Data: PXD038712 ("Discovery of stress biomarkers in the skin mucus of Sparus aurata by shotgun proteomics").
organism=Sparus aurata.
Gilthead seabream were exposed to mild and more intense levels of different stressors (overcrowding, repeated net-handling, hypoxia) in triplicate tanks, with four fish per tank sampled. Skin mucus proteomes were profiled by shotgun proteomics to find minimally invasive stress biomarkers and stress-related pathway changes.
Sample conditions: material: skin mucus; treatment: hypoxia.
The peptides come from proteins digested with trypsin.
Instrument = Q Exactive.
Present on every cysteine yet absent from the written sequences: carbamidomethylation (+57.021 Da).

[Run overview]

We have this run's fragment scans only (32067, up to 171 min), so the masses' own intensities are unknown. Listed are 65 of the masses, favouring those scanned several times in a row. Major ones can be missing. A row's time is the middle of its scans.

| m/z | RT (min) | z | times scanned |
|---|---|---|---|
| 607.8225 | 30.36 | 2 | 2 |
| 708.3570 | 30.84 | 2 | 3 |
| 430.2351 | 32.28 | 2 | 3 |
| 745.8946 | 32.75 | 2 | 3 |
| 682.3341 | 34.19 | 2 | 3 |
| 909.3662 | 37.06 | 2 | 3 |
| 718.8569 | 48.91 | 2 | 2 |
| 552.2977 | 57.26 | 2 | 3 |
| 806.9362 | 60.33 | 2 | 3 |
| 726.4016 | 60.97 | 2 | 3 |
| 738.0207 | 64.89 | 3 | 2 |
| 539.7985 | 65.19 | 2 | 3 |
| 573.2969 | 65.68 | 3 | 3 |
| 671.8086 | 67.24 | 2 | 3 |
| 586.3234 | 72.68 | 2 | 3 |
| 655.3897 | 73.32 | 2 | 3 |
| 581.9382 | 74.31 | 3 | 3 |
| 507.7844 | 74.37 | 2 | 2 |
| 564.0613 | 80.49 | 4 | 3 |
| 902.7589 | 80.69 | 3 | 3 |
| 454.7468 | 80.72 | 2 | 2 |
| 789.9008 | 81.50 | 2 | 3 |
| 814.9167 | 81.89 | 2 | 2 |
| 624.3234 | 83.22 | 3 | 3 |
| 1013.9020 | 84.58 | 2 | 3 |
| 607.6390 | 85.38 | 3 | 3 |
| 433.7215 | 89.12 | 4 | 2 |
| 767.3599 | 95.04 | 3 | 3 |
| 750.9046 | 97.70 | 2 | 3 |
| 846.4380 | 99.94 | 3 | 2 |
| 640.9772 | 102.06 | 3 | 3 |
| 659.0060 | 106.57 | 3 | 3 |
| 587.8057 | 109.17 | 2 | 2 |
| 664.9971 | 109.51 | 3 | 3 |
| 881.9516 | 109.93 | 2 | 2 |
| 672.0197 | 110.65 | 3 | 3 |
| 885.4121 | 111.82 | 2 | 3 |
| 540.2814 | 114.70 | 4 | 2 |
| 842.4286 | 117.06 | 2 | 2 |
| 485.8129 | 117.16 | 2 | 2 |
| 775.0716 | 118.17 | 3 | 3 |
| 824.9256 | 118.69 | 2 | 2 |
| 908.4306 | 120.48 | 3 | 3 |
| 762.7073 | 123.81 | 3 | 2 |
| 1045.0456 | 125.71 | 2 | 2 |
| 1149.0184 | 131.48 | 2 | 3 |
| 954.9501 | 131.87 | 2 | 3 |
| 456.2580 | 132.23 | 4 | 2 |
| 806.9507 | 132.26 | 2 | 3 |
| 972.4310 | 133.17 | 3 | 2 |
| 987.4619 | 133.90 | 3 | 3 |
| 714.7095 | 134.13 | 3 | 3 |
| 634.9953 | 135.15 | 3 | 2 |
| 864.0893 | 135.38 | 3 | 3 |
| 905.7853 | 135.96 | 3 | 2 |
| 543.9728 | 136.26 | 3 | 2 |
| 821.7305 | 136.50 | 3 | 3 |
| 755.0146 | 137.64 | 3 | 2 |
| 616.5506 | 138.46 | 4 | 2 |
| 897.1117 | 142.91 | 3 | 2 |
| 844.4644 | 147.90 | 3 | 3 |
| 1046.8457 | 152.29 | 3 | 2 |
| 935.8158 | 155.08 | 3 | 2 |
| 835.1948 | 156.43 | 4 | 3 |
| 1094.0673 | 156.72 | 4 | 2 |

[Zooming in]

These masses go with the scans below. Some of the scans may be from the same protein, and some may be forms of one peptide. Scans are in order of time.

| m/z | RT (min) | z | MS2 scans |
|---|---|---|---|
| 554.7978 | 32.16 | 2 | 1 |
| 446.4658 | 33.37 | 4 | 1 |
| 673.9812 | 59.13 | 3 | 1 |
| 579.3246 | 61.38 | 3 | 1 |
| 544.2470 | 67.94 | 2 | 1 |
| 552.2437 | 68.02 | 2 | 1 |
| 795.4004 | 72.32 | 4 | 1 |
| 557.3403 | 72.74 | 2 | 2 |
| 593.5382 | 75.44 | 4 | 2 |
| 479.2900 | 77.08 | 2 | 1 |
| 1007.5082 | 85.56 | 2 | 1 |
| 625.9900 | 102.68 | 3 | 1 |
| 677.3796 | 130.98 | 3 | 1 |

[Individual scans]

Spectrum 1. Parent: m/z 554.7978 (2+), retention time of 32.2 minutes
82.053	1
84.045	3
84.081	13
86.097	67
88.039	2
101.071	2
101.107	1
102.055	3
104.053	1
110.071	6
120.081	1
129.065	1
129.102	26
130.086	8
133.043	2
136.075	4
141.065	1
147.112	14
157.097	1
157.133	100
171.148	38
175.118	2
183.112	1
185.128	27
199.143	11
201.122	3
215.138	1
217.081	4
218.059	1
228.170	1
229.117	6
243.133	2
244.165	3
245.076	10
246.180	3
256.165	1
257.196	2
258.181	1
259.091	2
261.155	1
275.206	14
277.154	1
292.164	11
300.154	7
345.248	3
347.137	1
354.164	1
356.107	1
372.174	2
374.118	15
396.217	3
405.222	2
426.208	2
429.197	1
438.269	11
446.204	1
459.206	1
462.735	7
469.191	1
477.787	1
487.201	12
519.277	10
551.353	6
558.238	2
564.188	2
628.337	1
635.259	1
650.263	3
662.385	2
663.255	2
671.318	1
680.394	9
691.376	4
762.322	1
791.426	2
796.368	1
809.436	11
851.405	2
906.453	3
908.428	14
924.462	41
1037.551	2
Likeliest peptide: ALDEELYKK - 0.99
Marked peaks: 157.133 a2, 86.097 imm L/I, 924.462 y7, 185.128 b2, 129.102 y1-H2O, 374.118 int. DEE, 147.112 y1, 275.206 y2, 84.081 imm K-NH3, 487.201 int. LDEE, 292.164 int. YK, 809.436 y6, 438.269 y3, 519.277 y8++, 245.076 int. DE, 680.394 y5, 130.086 y1-NH3, 462.735 y7++, 300.154 b3, 551.353 y4, 229.117 int. LD, 136.075 imm Y, 217.081 int. DE-CO, 201.122 int. LD-CO, 84.045 imm E-H2O, 102.055 imm E, 396.217 y6-H2O++, 906.453 y7-H2O, 257.196 y2-H2O, 243.133 int. EL, 791.426 y6-H2O, 88.039 imm D, 558.238 b5, 662.385 y5-H2O, 1037.551 y8, 259.091 int. EE, 372.174 int. EEL, 405.222 y6++, 101.107 imm K, 354.164 int. EEL-H2O, 215.138 int. EL-CO, 429.197 b4, 356.107 int. DEE-H2O, 258.181 y2-NH3, 671.318 b6, 277.154 int. LY

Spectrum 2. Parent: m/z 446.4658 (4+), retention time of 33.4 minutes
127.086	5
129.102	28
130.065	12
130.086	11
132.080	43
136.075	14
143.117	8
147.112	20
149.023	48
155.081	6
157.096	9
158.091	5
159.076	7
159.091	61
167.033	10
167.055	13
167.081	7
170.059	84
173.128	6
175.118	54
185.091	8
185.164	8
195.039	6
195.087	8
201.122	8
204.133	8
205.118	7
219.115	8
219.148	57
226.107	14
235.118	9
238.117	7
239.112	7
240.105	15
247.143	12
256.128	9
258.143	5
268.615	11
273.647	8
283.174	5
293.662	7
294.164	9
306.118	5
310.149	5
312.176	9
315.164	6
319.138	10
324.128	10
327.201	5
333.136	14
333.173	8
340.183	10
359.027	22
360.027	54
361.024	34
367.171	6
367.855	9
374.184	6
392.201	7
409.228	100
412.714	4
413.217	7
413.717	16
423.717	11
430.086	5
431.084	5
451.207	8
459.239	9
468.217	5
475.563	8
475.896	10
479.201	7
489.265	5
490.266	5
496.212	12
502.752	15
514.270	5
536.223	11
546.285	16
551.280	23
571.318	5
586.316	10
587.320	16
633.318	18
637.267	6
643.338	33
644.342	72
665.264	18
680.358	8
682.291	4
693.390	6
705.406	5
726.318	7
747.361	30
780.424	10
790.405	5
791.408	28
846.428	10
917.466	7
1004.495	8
Likeliest peptide: WATHGEPSAVNSHPHR - 0.99
Marked peaks: 409.228 y3, 159.091 imm W, 175.118 y1, 747.361 y6, 551.280 y10++, 633.318 y5, 546.285 y4, 502.752 y9++, 423.717 y7++, 846.428 y7, 475.896 y13+++ isotope, 324.128 int. HGE, 367.855 y10+++, 294.164 y2-H2O, 256.128 int. PSA, 459.239 y8++, 312.176 y2, 1004.495 y9, 475.563 y13+++, 273.647 y4++, 205.118 y3++, 238.117 int. PSA-H2O, 917.466 y8, 392.201 y3-NH3, 374.184 y6++, 367.171 int. ATHG, 306.118 int. HGE-H2O, 258.143 int. SAV, 310.149 int. ATH, 158.091 y1-NH3, 682.291 b6

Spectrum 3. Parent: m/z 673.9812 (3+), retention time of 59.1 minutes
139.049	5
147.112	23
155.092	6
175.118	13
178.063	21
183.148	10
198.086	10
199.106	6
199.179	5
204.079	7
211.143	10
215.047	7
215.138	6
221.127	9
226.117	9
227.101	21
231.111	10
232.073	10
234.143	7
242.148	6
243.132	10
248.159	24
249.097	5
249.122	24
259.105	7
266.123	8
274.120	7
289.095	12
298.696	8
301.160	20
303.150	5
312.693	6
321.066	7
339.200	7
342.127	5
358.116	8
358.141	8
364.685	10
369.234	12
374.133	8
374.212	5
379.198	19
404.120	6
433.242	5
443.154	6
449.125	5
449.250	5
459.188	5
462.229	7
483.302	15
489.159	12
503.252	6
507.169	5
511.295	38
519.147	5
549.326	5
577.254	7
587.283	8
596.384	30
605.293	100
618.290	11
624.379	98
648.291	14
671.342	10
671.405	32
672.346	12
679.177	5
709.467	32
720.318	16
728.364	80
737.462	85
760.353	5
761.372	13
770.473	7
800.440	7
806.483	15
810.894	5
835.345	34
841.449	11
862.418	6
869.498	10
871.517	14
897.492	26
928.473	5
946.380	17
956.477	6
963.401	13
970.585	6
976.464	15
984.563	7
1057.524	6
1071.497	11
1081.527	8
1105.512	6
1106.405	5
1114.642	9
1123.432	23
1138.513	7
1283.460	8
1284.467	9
Likeliest peptide: SGRPIILCCQDDPEMTK - 0.99
Marked peaks: 605.293 y5, 624.379 b6, 737.462 b7, 511.295 b5, 835.345 y7, 709.467 a7, 596.384 a6, 897.492 b8, 248.159 y2, 1123.432 y9, 147.112 y1, 227.101 int. PE, 301.160 b3, 379.198 y3, 946.380 y8-NH3, 720.318 y6, 483.302 a5, 963.401 y8, 289.095 int. CQ, 369.234 b7++, 183.148 int. PI-CO, 869.498 a8, 211.143 int. PI, 1284.467 y10 isotope, 358.141 int. PEM, 1283.460 y10, 587.283 y5-H2O, 321.066 int. CC, 274.120 int. LC, 1057.524 b9, 312.693 b6++, 199.106 int. PE-CO, 404.120 int. CQD, 519.147 int. CQDD, 342.127 int. DPE, 1106.405 y9-NH3, 303.150 y5++, 459.188 int. PEMT, 449.125 int. CCQ, 449.250 b8++
Likely interfering peptide: GALENTLADTEGR [z=2] - 175.118 y1, 242.148 b3, 462.229 y4, 577.254 y5, 648.291 y6, 761.372 y7, 862.418 y8, 976.464 y9, 1105.512 y10

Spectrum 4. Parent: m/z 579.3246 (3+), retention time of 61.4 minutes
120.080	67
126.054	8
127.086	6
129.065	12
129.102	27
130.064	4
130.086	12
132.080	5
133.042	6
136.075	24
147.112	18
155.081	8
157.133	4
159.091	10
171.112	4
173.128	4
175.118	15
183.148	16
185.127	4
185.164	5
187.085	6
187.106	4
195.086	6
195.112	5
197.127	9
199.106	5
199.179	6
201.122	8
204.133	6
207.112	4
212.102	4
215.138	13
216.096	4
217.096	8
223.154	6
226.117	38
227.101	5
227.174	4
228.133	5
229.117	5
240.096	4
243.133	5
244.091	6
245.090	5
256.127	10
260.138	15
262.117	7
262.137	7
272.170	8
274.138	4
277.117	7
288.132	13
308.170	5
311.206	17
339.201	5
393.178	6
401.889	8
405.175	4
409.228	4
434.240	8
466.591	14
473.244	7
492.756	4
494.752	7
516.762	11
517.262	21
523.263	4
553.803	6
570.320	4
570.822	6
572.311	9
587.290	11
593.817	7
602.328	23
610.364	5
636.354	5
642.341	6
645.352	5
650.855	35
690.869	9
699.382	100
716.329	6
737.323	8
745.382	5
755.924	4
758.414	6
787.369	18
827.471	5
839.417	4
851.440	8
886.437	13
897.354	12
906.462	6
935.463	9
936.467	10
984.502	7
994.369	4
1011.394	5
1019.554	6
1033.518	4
Likeliest peptide: AGPLPPPPNERPPALGR - 0.99
Marked peaks: 699.382 y13++, 226.117 b3, 650.855 y12++, 602.328 y11++, 311.206 a4, 175.118 y1, 129.065 b2, 690.869 y13-NH3++, 593.817 y11-NH3++, 642.341 y12-NH3++, 553.803 y10++, 610.364 y6, 339.201 b4, 755.924 y14++

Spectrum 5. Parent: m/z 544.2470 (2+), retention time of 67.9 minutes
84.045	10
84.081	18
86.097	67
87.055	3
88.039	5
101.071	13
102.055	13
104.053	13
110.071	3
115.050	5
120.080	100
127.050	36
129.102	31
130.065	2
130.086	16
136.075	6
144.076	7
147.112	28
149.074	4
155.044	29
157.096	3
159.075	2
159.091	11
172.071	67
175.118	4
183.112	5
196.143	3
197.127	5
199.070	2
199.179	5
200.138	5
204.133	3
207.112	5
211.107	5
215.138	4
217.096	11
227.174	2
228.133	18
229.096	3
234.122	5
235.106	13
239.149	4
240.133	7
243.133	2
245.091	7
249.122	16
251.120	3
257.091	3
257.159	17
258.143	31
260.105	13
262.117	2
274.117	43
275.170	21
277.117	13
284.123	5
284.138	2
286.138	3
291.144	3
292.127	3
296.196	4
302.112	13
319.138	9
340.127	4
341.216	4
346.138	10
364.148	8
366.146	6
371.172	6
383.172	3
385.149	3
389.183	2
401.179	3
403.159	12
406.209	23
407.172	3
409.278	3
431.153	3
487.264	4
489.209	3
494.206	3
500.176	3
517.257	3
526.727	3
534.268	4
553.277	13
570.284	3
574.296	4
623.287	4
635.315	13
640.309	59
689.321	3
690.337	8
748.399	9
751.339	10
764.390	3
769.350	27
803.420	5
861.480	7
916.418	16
Likeliest peptide: GNFESFMQK - 0.99
Marked peaks: 120.080 imm F, 172.071 b2, 640.309 y5, 258.143 y2-NH3, 129.102 y1-H2O, 155.044 b2-NH3, 147.112 y1, 769.350 y6, 406.209 y3, 275.170 y2, 84.081 imm K-NH3, 257.159 y2-H2O, 916.418 y7, 130.086 y1-NH3, 249.122 int. FE-CO, 102.055 imm E, 553.277 y4, 104.053 imm M, 260.105 int. MQ, 277.117 int. FE, 101.071 imm Q, 235.106 int. SF, 302.112 b3-NH3, 217.096 int. SF-H2O, 84.045 imm E-H2O, 751.339 y6-H2O, 346.138 int. FES-H2O, 319.138 b3, 364.148 int. FES, 144.076 a2, 366.146 int. SFM, 207.112 int. SF-CO, 234.122 int. NF-CO, 623.287 y5-NH3, 291.144 a3, 431.153 b4-NH3, 494.206 int. SFMQ, 87.055 imm N, 407.172 int. FMQ, 389.183 y3-NH3, 262.117 int. NF
Likely interfering peptide: ASKPGEPSWDSPWGK [z=3] - 159.075 b2, 204.133 y2, 487.264 y4, 570.284 b6, 574.296 y5, 689.321 y6

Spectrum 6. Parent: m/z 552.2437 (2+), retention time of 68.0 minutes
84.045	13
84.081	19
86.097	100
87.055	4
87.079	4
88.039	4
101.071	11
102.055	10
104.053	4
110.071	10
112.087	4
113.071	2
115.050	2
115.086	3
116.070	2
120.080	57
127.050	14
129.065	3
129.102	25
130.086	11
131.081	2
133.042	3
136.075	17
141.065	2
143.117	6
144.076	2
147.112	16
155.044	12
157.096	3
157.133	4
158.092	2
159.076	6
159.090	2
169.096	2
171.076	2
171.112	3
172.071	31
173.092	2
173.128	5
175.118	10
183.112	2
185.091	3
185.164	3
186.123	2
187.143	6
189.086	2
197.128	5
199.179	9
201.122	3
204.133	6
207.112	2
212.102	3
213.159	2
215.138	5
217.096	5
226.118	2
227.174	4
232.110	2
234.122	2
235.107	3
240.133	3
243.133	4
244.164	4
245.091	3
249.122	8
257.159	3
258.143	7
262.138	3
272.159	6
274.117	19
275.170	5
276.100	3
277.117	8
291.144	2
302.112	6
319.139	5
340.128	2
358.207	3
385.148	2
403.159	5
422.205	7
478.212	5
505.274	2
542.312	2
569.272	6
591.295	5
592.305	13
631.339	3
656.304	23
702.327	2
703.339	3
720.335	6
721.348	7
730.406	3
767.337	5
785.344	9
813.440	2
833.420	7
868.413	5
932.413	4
Compared with scan 5, the neutral mass is about 15.99 Da heavier. Recurring here: that scan's b2, b3, y1 and y2. Moved by the same mass: scan 5's y3 to 422.205, y4 to 569.272, y5 to 656.304, y6 to 785.344, y7 to 932.413.
Likeliest peptide: GNFESFM(ox)QK - 0.99
Marked peaks: 120.080 imm F, 172.071 b2, 129.102 y1-H2O, 656.304 y5, 84.081 imm K-NH3, 147.112 y1, 592.305 y5-CH4SO, 84.045 imm E-H2O, 155.044 b2-NH3, 101.071 imm Q, 130.086 y1-NH3, 102.055 imm E, 785.344 y6, 258.143 y2-NH3, 422.205 y3, 721.348 y6-CH4SO, 302.112 b3-NH3, 569.272 y4, 275.170 y2, 319.139 b3, 767.337 y6-H2O, 868.413 y7-CH4SO, 87.055 imm N, 104.053 imm M, 932.413 y7, 358.207 y3-CH4SO, 257.159 y2-H2O, 144.076 a2, 505.274 y4-CH4SO, 291.144 a3
Likely interfering peptide: TGLLEISEDK [z=2] - 159.076 b2, 262.138 y2, 272.159 b3, 478.212 y4, 591.295 y5, 720.335 y6, 833.420 y7

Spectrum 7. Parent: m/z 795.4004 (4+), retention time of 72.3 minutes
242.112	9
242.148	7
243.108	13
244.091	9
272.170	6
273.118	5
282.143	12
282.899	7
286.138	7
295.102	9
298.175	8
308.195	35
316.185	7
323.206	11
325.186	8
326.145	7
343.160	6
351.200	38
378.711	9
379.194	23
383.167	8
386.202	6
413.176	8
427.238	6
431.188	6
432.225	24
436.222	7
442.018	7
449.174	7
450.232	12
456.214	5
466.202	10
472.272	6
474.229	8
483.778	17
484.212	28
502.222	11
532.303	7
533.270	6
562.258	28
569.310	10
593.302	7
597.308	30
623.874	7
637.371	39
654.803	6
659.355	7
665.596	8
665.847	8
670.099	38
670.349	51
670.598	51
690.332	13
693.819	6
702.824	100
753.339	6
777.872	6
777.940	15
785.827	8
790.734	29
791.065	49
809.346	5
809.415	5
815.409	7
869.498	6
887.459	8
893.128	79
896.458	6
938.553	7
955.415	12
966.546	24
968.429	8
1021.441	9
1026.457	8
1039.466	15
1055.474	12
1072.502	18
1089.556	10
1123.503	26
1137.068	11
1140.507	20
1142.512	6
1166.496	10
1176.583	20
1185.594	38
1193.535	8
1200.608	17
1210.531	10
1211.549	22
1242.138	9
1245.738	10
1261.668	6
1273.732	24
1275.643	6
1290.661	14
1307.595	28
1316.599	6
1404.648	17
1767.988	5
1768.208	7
Likeliest peptide: TSAGGGAPPLPPGRPGPPPLPPSPAGGEDHSTPR - 0.90
Marked peaks: 702.824 y14++, 893.128 y27+++, 791.065 y24+++ isotope, 1185.594 y24++, 308.195 int. PPL, 597.308 y5, 790.734 y24+++, 1307.595 y13, 484.212 b7-H2O, 562.258 y11++, 1123.503 y11, 379.194 int. PPSP, 1176.583 y24-H2O++, 1404.648 y14, 1290.661 y26++, 243.108 int. AGGG, 282.143 int. PPS, 955.415 y9, 450.232 int. PPSPA, 502.222 b7, 1137.068 y23++, 1210.531 y12, 244.091 int. GGE, 242.112 b3-H2O, 1242.138 y25++, 474.229 a7, 1026.457 y10, 413.176 b6-H2O, 286.138 int. STP, 326.145 int. HST, 693.819 y14-H2O++, 431.188 b6, 272.170 y2, 273.118 int. SAGG, 809.415 b10

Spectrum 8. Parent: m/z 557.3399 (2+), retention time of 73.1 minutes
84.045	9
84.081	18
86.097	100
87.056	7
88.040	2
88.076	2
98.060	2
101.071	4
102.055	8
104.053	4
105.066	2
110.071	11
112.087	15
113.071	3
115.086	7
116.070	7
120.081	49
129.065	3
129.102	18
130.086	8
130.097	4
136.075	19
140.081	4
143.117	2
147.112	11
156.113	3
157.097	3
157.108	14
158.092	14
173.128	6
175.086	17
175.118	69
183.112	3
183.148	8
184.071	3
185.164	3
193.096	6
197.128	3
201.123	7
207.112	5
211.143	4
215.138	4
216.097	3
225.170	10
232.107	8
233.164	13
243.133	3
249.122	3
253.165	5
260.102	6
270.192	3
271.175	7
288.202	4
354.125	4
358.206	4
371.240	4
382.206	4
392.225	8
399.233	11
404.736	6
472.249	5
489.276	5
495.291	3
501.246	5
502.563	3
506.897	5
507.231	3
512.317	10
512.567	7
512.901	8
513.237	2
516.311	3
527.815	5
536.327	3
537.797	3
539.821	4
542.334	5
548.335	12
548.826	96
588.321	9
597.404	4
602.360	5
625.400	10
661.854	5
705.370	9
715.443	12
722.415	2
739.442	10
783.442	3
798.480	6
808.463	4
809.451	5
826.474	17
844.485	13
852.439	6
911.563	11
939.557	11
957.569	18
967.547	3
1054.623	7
Likeliest peptide: RLEIINSLR - 0.99
Marked peaks: 86.097 imm L/I, 548.826 p-NH3++, 175.118 y1, 957.569 y8, 826.474 b7, 112.087 imm R-NH3, 157.108 y1-H2O, 158.092 y1-NH3, 844.485 y7, 548.335 p-H2O++, 715.443 y6, 911.563 a8, 939.557 b8, 399.233 b3, 739.442 b6, 512.317 b4, 625.400 b5, 84.045 imm E-H2O, 102.055 imm E, 271.175 y2-NH3, 201.123 int. SL, 87.056 imm N, 798.480 a7, 173.128 int. SL-CO, 404.736 b7-H2O++, 809.451 b7-NH3, 489.276 y4, 472.249 y4-NH3, 253.165 b2-NH3, 602.360 y5, 597.404 a5, 808.463 b7-H2O, 382.206 b3-NH3, 358.206 y3-NH3, 288.202 y2, 215.138 int. LE-CO, 371.240 a3, 243.133 int. LE, 270.192 b2, 183.112 int. SL-H2O, 495.291 b4-NH3, 722.415 b6-NH3

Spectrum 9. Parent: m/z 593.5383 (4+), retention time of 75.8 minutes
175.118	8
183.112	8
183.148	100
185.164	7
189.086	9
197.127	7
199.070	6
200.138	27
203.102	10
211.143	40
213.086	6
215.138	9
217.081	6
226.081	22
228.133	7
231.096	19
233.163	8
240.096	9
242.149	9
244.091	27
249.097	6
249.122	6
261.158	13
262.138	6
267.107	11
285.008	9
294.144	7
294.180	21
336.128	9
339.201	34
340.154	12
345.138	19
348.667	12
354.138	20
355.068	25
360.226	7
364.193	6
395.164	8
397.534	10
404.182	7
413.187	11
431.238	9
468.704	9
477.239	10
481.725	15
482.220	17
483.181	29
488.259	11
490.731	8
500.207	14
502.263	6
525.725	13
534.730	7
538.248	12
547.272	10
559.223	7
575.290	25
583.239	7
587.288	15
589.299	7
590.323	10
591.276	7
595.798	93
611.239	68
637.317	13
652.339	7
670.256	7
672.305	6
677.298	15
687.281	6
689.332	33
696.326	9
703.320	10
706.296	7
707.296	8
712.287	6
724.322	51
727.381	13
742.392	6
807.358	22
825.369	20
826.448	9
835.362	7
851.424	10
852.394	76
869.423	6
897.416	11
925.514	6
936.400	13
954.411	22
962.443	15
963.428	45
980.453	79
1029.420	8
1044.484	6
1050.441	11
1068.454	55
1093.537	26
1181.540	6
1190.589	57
Likeliest peptide: SEHEQLTENIPIQYNSGHFK - 0.99
Marked peaks: 183.148 int. IP-CO, 595.798 y10++, 980.453 y8, 852.394 y7, 611.239 b5, 1190.589 y10, 1068.454 b9, 724.322 b6, 963.428 y8-NH3, 211.143 int. IP, 339.201 int. PIQ, 689.332 y6, 483.181 b4, 244.091 int. EN, 200.138 int. NI-CO, 1093.537 y9, 575.290 y5, 226.081 int. EN-H2O, 807.358 b7-H2O, 954.411 b8, 294.180 y2, 354.138 b3, 825.369 b7, 231.096 int. TE, 345.138 int. TEN, 482.220 y8-NH3++, 481.725 y8-H2O++, 587.288 y10-NH3++, 962.443 y8-H2O, 936.400 b8-H2O, 525.725 b9-H2O++, 1050.441 b9-H2O, 267.107 int. EH, 413.187 b7++, 488.259 y4, 547.272 y9++, 203.102 int. TE-CO, 397.534 y10+++, 431.238 y3, 696.326 a6, 468.704 b8-H2O++, 215.138 int. LT, 242.149 int. QL, 336.128 b3-H2O, 189.086 a2, 395.164 int. HEQ, 707.296 b6-NH3, 490.731 y8++, 534.730 b9++, 652.339 y11++, 228.133 int. NI, 835.362 y7-NH3, 591.276 b10++, 197.127 int. LT-H2O, 404.182 b7-H2O++, 1181.540 b10, 502.263 int. PIQY, 672.305 y6-NH3, 199.070 b2-H2O, 249.097 int. EH-H2O, 213.086 int. TE-H2O, 217.081 b2

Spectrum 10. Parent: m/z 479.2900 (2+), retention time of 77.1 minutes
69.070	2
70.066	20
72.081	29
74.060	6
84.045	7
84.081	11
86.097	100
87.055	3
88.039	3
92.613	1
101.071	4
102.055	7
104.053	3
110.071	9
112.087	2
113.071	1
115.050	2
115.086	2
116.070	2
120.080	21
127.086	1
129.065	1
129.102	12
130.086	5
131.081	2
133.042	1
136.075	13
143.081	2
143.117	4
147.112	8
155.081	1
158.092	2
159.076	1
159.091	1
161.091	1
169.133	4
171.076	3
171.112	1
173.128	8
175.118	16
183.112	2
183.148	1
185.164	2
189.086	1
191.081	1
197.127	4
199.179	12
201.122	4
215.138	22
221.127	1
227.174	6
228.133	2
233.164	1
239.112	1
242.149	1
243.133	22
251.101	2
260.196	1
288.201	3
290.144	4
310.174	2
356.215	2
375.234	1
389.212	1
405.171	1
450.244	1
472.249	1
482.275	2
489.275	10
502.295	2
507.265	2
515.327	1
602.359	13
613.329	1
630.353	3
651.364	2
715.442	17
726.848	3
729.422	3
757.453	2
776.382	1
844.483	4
Against scan 8, the neutral mass is about 156.10 Da lighter. Recurring here: scan 8's y1, y2, y4, y5, y6 and y7. Shifted by that mass: scan 8's b3 to 243.133 (b2 here), b4 to 356.215 (b3 here).
Likeliest peptide: LEIINSLR - 0.99
Marked peaks: 86.097 imm L/I, 243.133 b2, 215.138 a2, 715.442 y6, 175.118 y1, 602.359 y5, 199.179 int. II-CO, 489.275 y4, 173.128 int. SL-CO, 102.055 imm E, 84.045 imm E-H2O, 227.174 int. II, 844.483 y7, 201.122 int. SL, 87.055 imm N, 288.201 y2, 228.133 int. IN, 158.092 y1-NH3, 356.215 b3, 112.087 imm R-NH3, 183.112 int. SL-H2O, 375.234 y3, 472.249 y4-NH3

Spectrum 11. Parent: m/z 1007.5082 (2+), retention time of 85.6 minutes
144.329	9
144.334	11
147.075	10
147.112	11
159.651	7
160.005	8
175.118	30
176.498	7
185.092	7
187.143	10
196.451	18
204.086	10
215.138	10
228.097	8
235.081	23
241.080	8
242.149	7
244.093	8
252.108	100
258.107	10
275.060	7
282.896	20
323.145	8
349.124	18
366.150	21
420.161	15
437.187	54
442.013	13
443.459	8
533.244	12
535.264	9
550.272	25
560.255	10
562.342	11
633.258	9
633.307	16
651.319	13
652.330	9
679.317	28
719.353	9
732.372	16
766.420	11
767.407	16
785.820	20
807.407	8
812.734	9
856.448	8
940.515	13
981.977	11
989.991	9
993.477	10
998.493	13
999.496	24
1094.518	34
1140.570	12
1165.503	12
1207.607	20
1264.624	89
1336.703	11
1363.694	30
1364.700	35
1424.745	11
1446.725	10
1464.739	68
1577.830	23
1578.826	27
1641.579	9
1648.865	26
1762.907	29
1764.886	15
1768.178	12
Likeliest peptide: NHNALTVGITNTVGSSICR - 0.99
Marked peaks: 252.108 b2, 1264.624 y12, 1464.739 y14, 437.187 b4, 1364.700 y13 isotope, 1094.518 y10, 1363.694 y13, 175.118 y1, 1762.907 y17, 679.317 y6, 1578.826 y15 isotope, 1648.865 y16, 550.272 b5, 1577.830 y15, 235.081 b2-NH3, 366.150 b3, 1207.607 y11, 349.124 b3-NH3, 633.307 b6-H2O, 732.372 b7-H2O, 420.161 b4-NH3, 998.493 p-H2O++, 651.319 b6, 533.244 b5-NH3, 993.477 y9, 1446.725 y14-H2O, 215.138 int. LT, 187.143 int. LT-CO, 535.264 y4, 807.407 b8, 323.145 int. HNA

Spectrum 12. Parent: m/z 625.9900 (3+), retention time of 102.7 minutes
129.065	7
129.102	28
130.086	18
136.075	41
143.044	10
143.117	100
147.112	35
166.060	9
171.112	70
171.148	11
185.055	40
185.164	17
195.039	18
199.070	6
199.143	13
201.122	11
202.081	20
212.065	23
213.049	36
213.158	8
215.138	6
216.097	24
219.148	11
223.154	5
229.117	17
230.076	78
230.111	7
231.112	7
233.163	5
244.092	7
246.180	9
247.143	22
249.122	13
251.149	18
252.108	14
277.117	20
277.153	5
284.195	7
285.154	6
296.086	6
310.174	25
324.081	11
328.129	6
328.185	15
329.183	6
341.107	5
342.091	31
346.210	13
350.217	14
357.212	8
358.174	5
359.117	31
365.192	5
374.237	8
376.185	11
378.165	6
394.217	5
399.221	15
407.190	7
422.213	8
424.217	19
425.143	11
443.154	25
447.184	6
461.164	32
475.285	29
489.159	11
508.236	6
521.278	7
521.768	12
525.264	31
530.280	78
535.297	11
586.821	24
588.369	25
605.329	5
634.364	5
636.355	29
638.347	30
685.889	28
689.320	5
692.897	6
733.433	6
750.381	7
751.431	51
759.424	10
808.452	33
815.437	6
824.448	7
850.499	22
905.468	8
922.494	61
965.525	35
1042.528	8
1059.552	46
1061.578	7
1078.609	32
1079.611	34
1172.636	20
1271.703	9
Likeliest peptide: DNEFVVIHNGIITNYK - 0.99
Marked peaks: 230.076 b2, 530.280 y9++, 922.494 y8, 751.431 y6, 1059.552 y9, 136.075 imm Y, 213.049 b2-NH3, 147.112 y1, 808.452 y7, 359.117 b3, 342.091 b3-NH3, 525.264 y4, 638.347 y5, 636.355 y11++, 129.102 y1-H2O, 685.889 y12++, 310.174 y2, 586.821 y10++, 216.097 int. TN, 212.065 b2-H2O, 247.143 int. FV, 202.081 a2, 1172.636 y10, 277.117 int. EF, 424.217 y3, 130.086 y1-NH3, 251.149 int. IH, 185.164 int. VI-CO, 252.108 int. HN, 350.217 int. VIH, 199.143 int. VV, 346.210 int. FVV, 249.122 int. EF-CO, 521.768 y9-NH3++, 219.148 int. FV-CO, 376.185 int. EFV, 489.159 b4-NH3, 171.148 int. VV-CO, 759.424 y13++, 1271.703 y11, 422.213 int. IHNG, 1042.528 y9-NH3, 905.468 y8-NH3, 213.158 int. VI, 244.092 int. NE, 407.190 y3-NH3, 521.278 y9-H2O++, 285.154 int. NGI, 508.236 y4-NH3, 815.437 y14-NH3++, 215.138 int. IT, 365.192 int. IHN, 358.174 int. EFV-H2O, 223.154 int. IH-CO, 341.107 b3-H2O
Likely interfering peptide: AVLDVYLTQVK [z=2] - 171.112 b2, 246.180 y2, 284.195 b3, 374.237 y3, 399.221 b4, 475.285 y4, 588.369 y5, 850.499 y7, 965.525 y8, 1078.609 y9

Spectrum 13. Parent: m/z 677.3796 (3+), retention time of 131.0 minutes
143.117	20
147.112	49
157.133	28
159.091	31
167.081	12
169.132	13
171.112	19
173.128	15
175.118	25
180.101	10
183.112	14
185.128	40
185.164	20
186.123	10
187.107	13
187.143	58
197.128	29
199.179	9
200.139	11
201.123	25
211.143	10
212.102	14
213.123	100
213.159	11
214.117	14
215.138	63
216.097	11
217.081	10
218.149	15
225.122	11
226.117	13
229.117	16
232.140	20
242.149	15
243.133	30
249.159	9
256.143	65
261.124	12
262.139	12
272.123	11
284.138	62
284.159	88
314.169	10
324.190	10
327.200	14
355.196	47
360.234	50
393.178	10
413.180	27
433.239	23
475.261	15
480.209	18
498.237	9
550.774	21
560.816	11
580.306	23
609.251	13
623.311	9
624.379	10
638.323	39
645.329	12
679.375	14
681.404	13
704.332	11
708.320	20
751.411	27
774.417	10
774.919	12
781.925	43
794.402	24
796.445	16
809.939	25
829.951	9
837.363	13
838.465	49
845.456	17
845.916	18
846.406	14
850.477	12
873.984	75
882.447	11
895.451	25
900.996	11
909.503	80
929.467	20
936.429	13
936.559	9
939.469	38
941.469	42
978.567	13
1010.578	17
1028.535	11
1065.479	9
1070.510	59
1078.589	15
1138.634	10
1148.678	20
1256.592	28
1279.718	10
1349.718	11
Likeliest peptide: (ac)-AVAALGRPVTLGMLYDGRK - 0.99
Marked peaks: 213.123 b2, 284.159 b3, 909.503 y17++, 873.984 y16++, 360.234 y3, 147.112 y1, 838.465 y15++, 355.196 b4, 781.925 y14++, 185.128 a2, 638.323 y5, 939.469 y8, 751.411 y6, 1148.678 b12, 242.149 int. VAA, 475.261 y4, 327.200 a4, 978.567 b10, 681.404 b7, 900.996 y17-NH3++, 1349.718 y12, 882.447 y7, 1279.718 b13, 829.951 y15-NH3++

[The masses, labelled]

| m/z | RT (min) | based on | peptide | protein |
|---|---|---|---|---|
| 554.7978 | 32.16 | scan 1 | ALDEELYKK | GFPT2 |
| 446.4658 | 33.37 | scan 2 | WATHGEPSAVNSHPHR | GFPT2 |
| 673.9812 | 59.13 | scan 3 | SGRPIILCCQDDPEMTK | GFPT2 |
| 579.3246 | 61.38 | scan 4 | AGPLPPPPNERPPALGR | wipf1b |
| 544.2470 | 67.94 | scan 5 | GNFESFMQK | GFPT2 |
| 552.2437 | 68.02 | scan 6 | GNFESFM(ox)QK | GFPT2 |
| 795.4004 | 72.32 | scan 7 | TSAGGGAPPLPPGRPGPPPLPPSPAGGEDHSTPR | wipf1b |
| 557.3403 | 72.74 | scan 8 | RLEIINSLR | GFPT2 |
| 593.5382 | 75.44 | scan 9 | SEHEQLTENIPIQYNSGHFK | GFPT2 |
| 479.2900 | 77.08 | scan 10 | LEIINSLR | GFPT2 |
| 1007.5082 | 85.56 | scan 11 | NHNALTVGITNTVGSSICR | GFPT2 |
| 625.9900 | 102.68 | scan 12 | DNEFVVIHNGIITNYK | GFPT2 |
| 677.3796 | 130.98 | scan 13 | (ac)-AVAALGRPVTLGMLYDGRK | Neoverrucotoxin subunit beta-like (A0A671Y9P0) |

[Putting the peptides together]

- Scans 1, 2, 3, 5, 6, 8, 9, 10, 11 and 12: 9 peptides of glutamine--fructose-6-phosphate transaminase (isomerizing) (GFPT2, A0A671WFI5). These scans cover residues 68-76, 96-111, 115-130, 213-232, 323-331, 442-460, 507-515 and 617-633 of its 685 residues.
- Scans 4 and 7: 2 peptides of WH2 domain-containing protein (wipf1b, A0A671U5D6). These scans cover residues 311-344 and 362-378 of its 453 residues.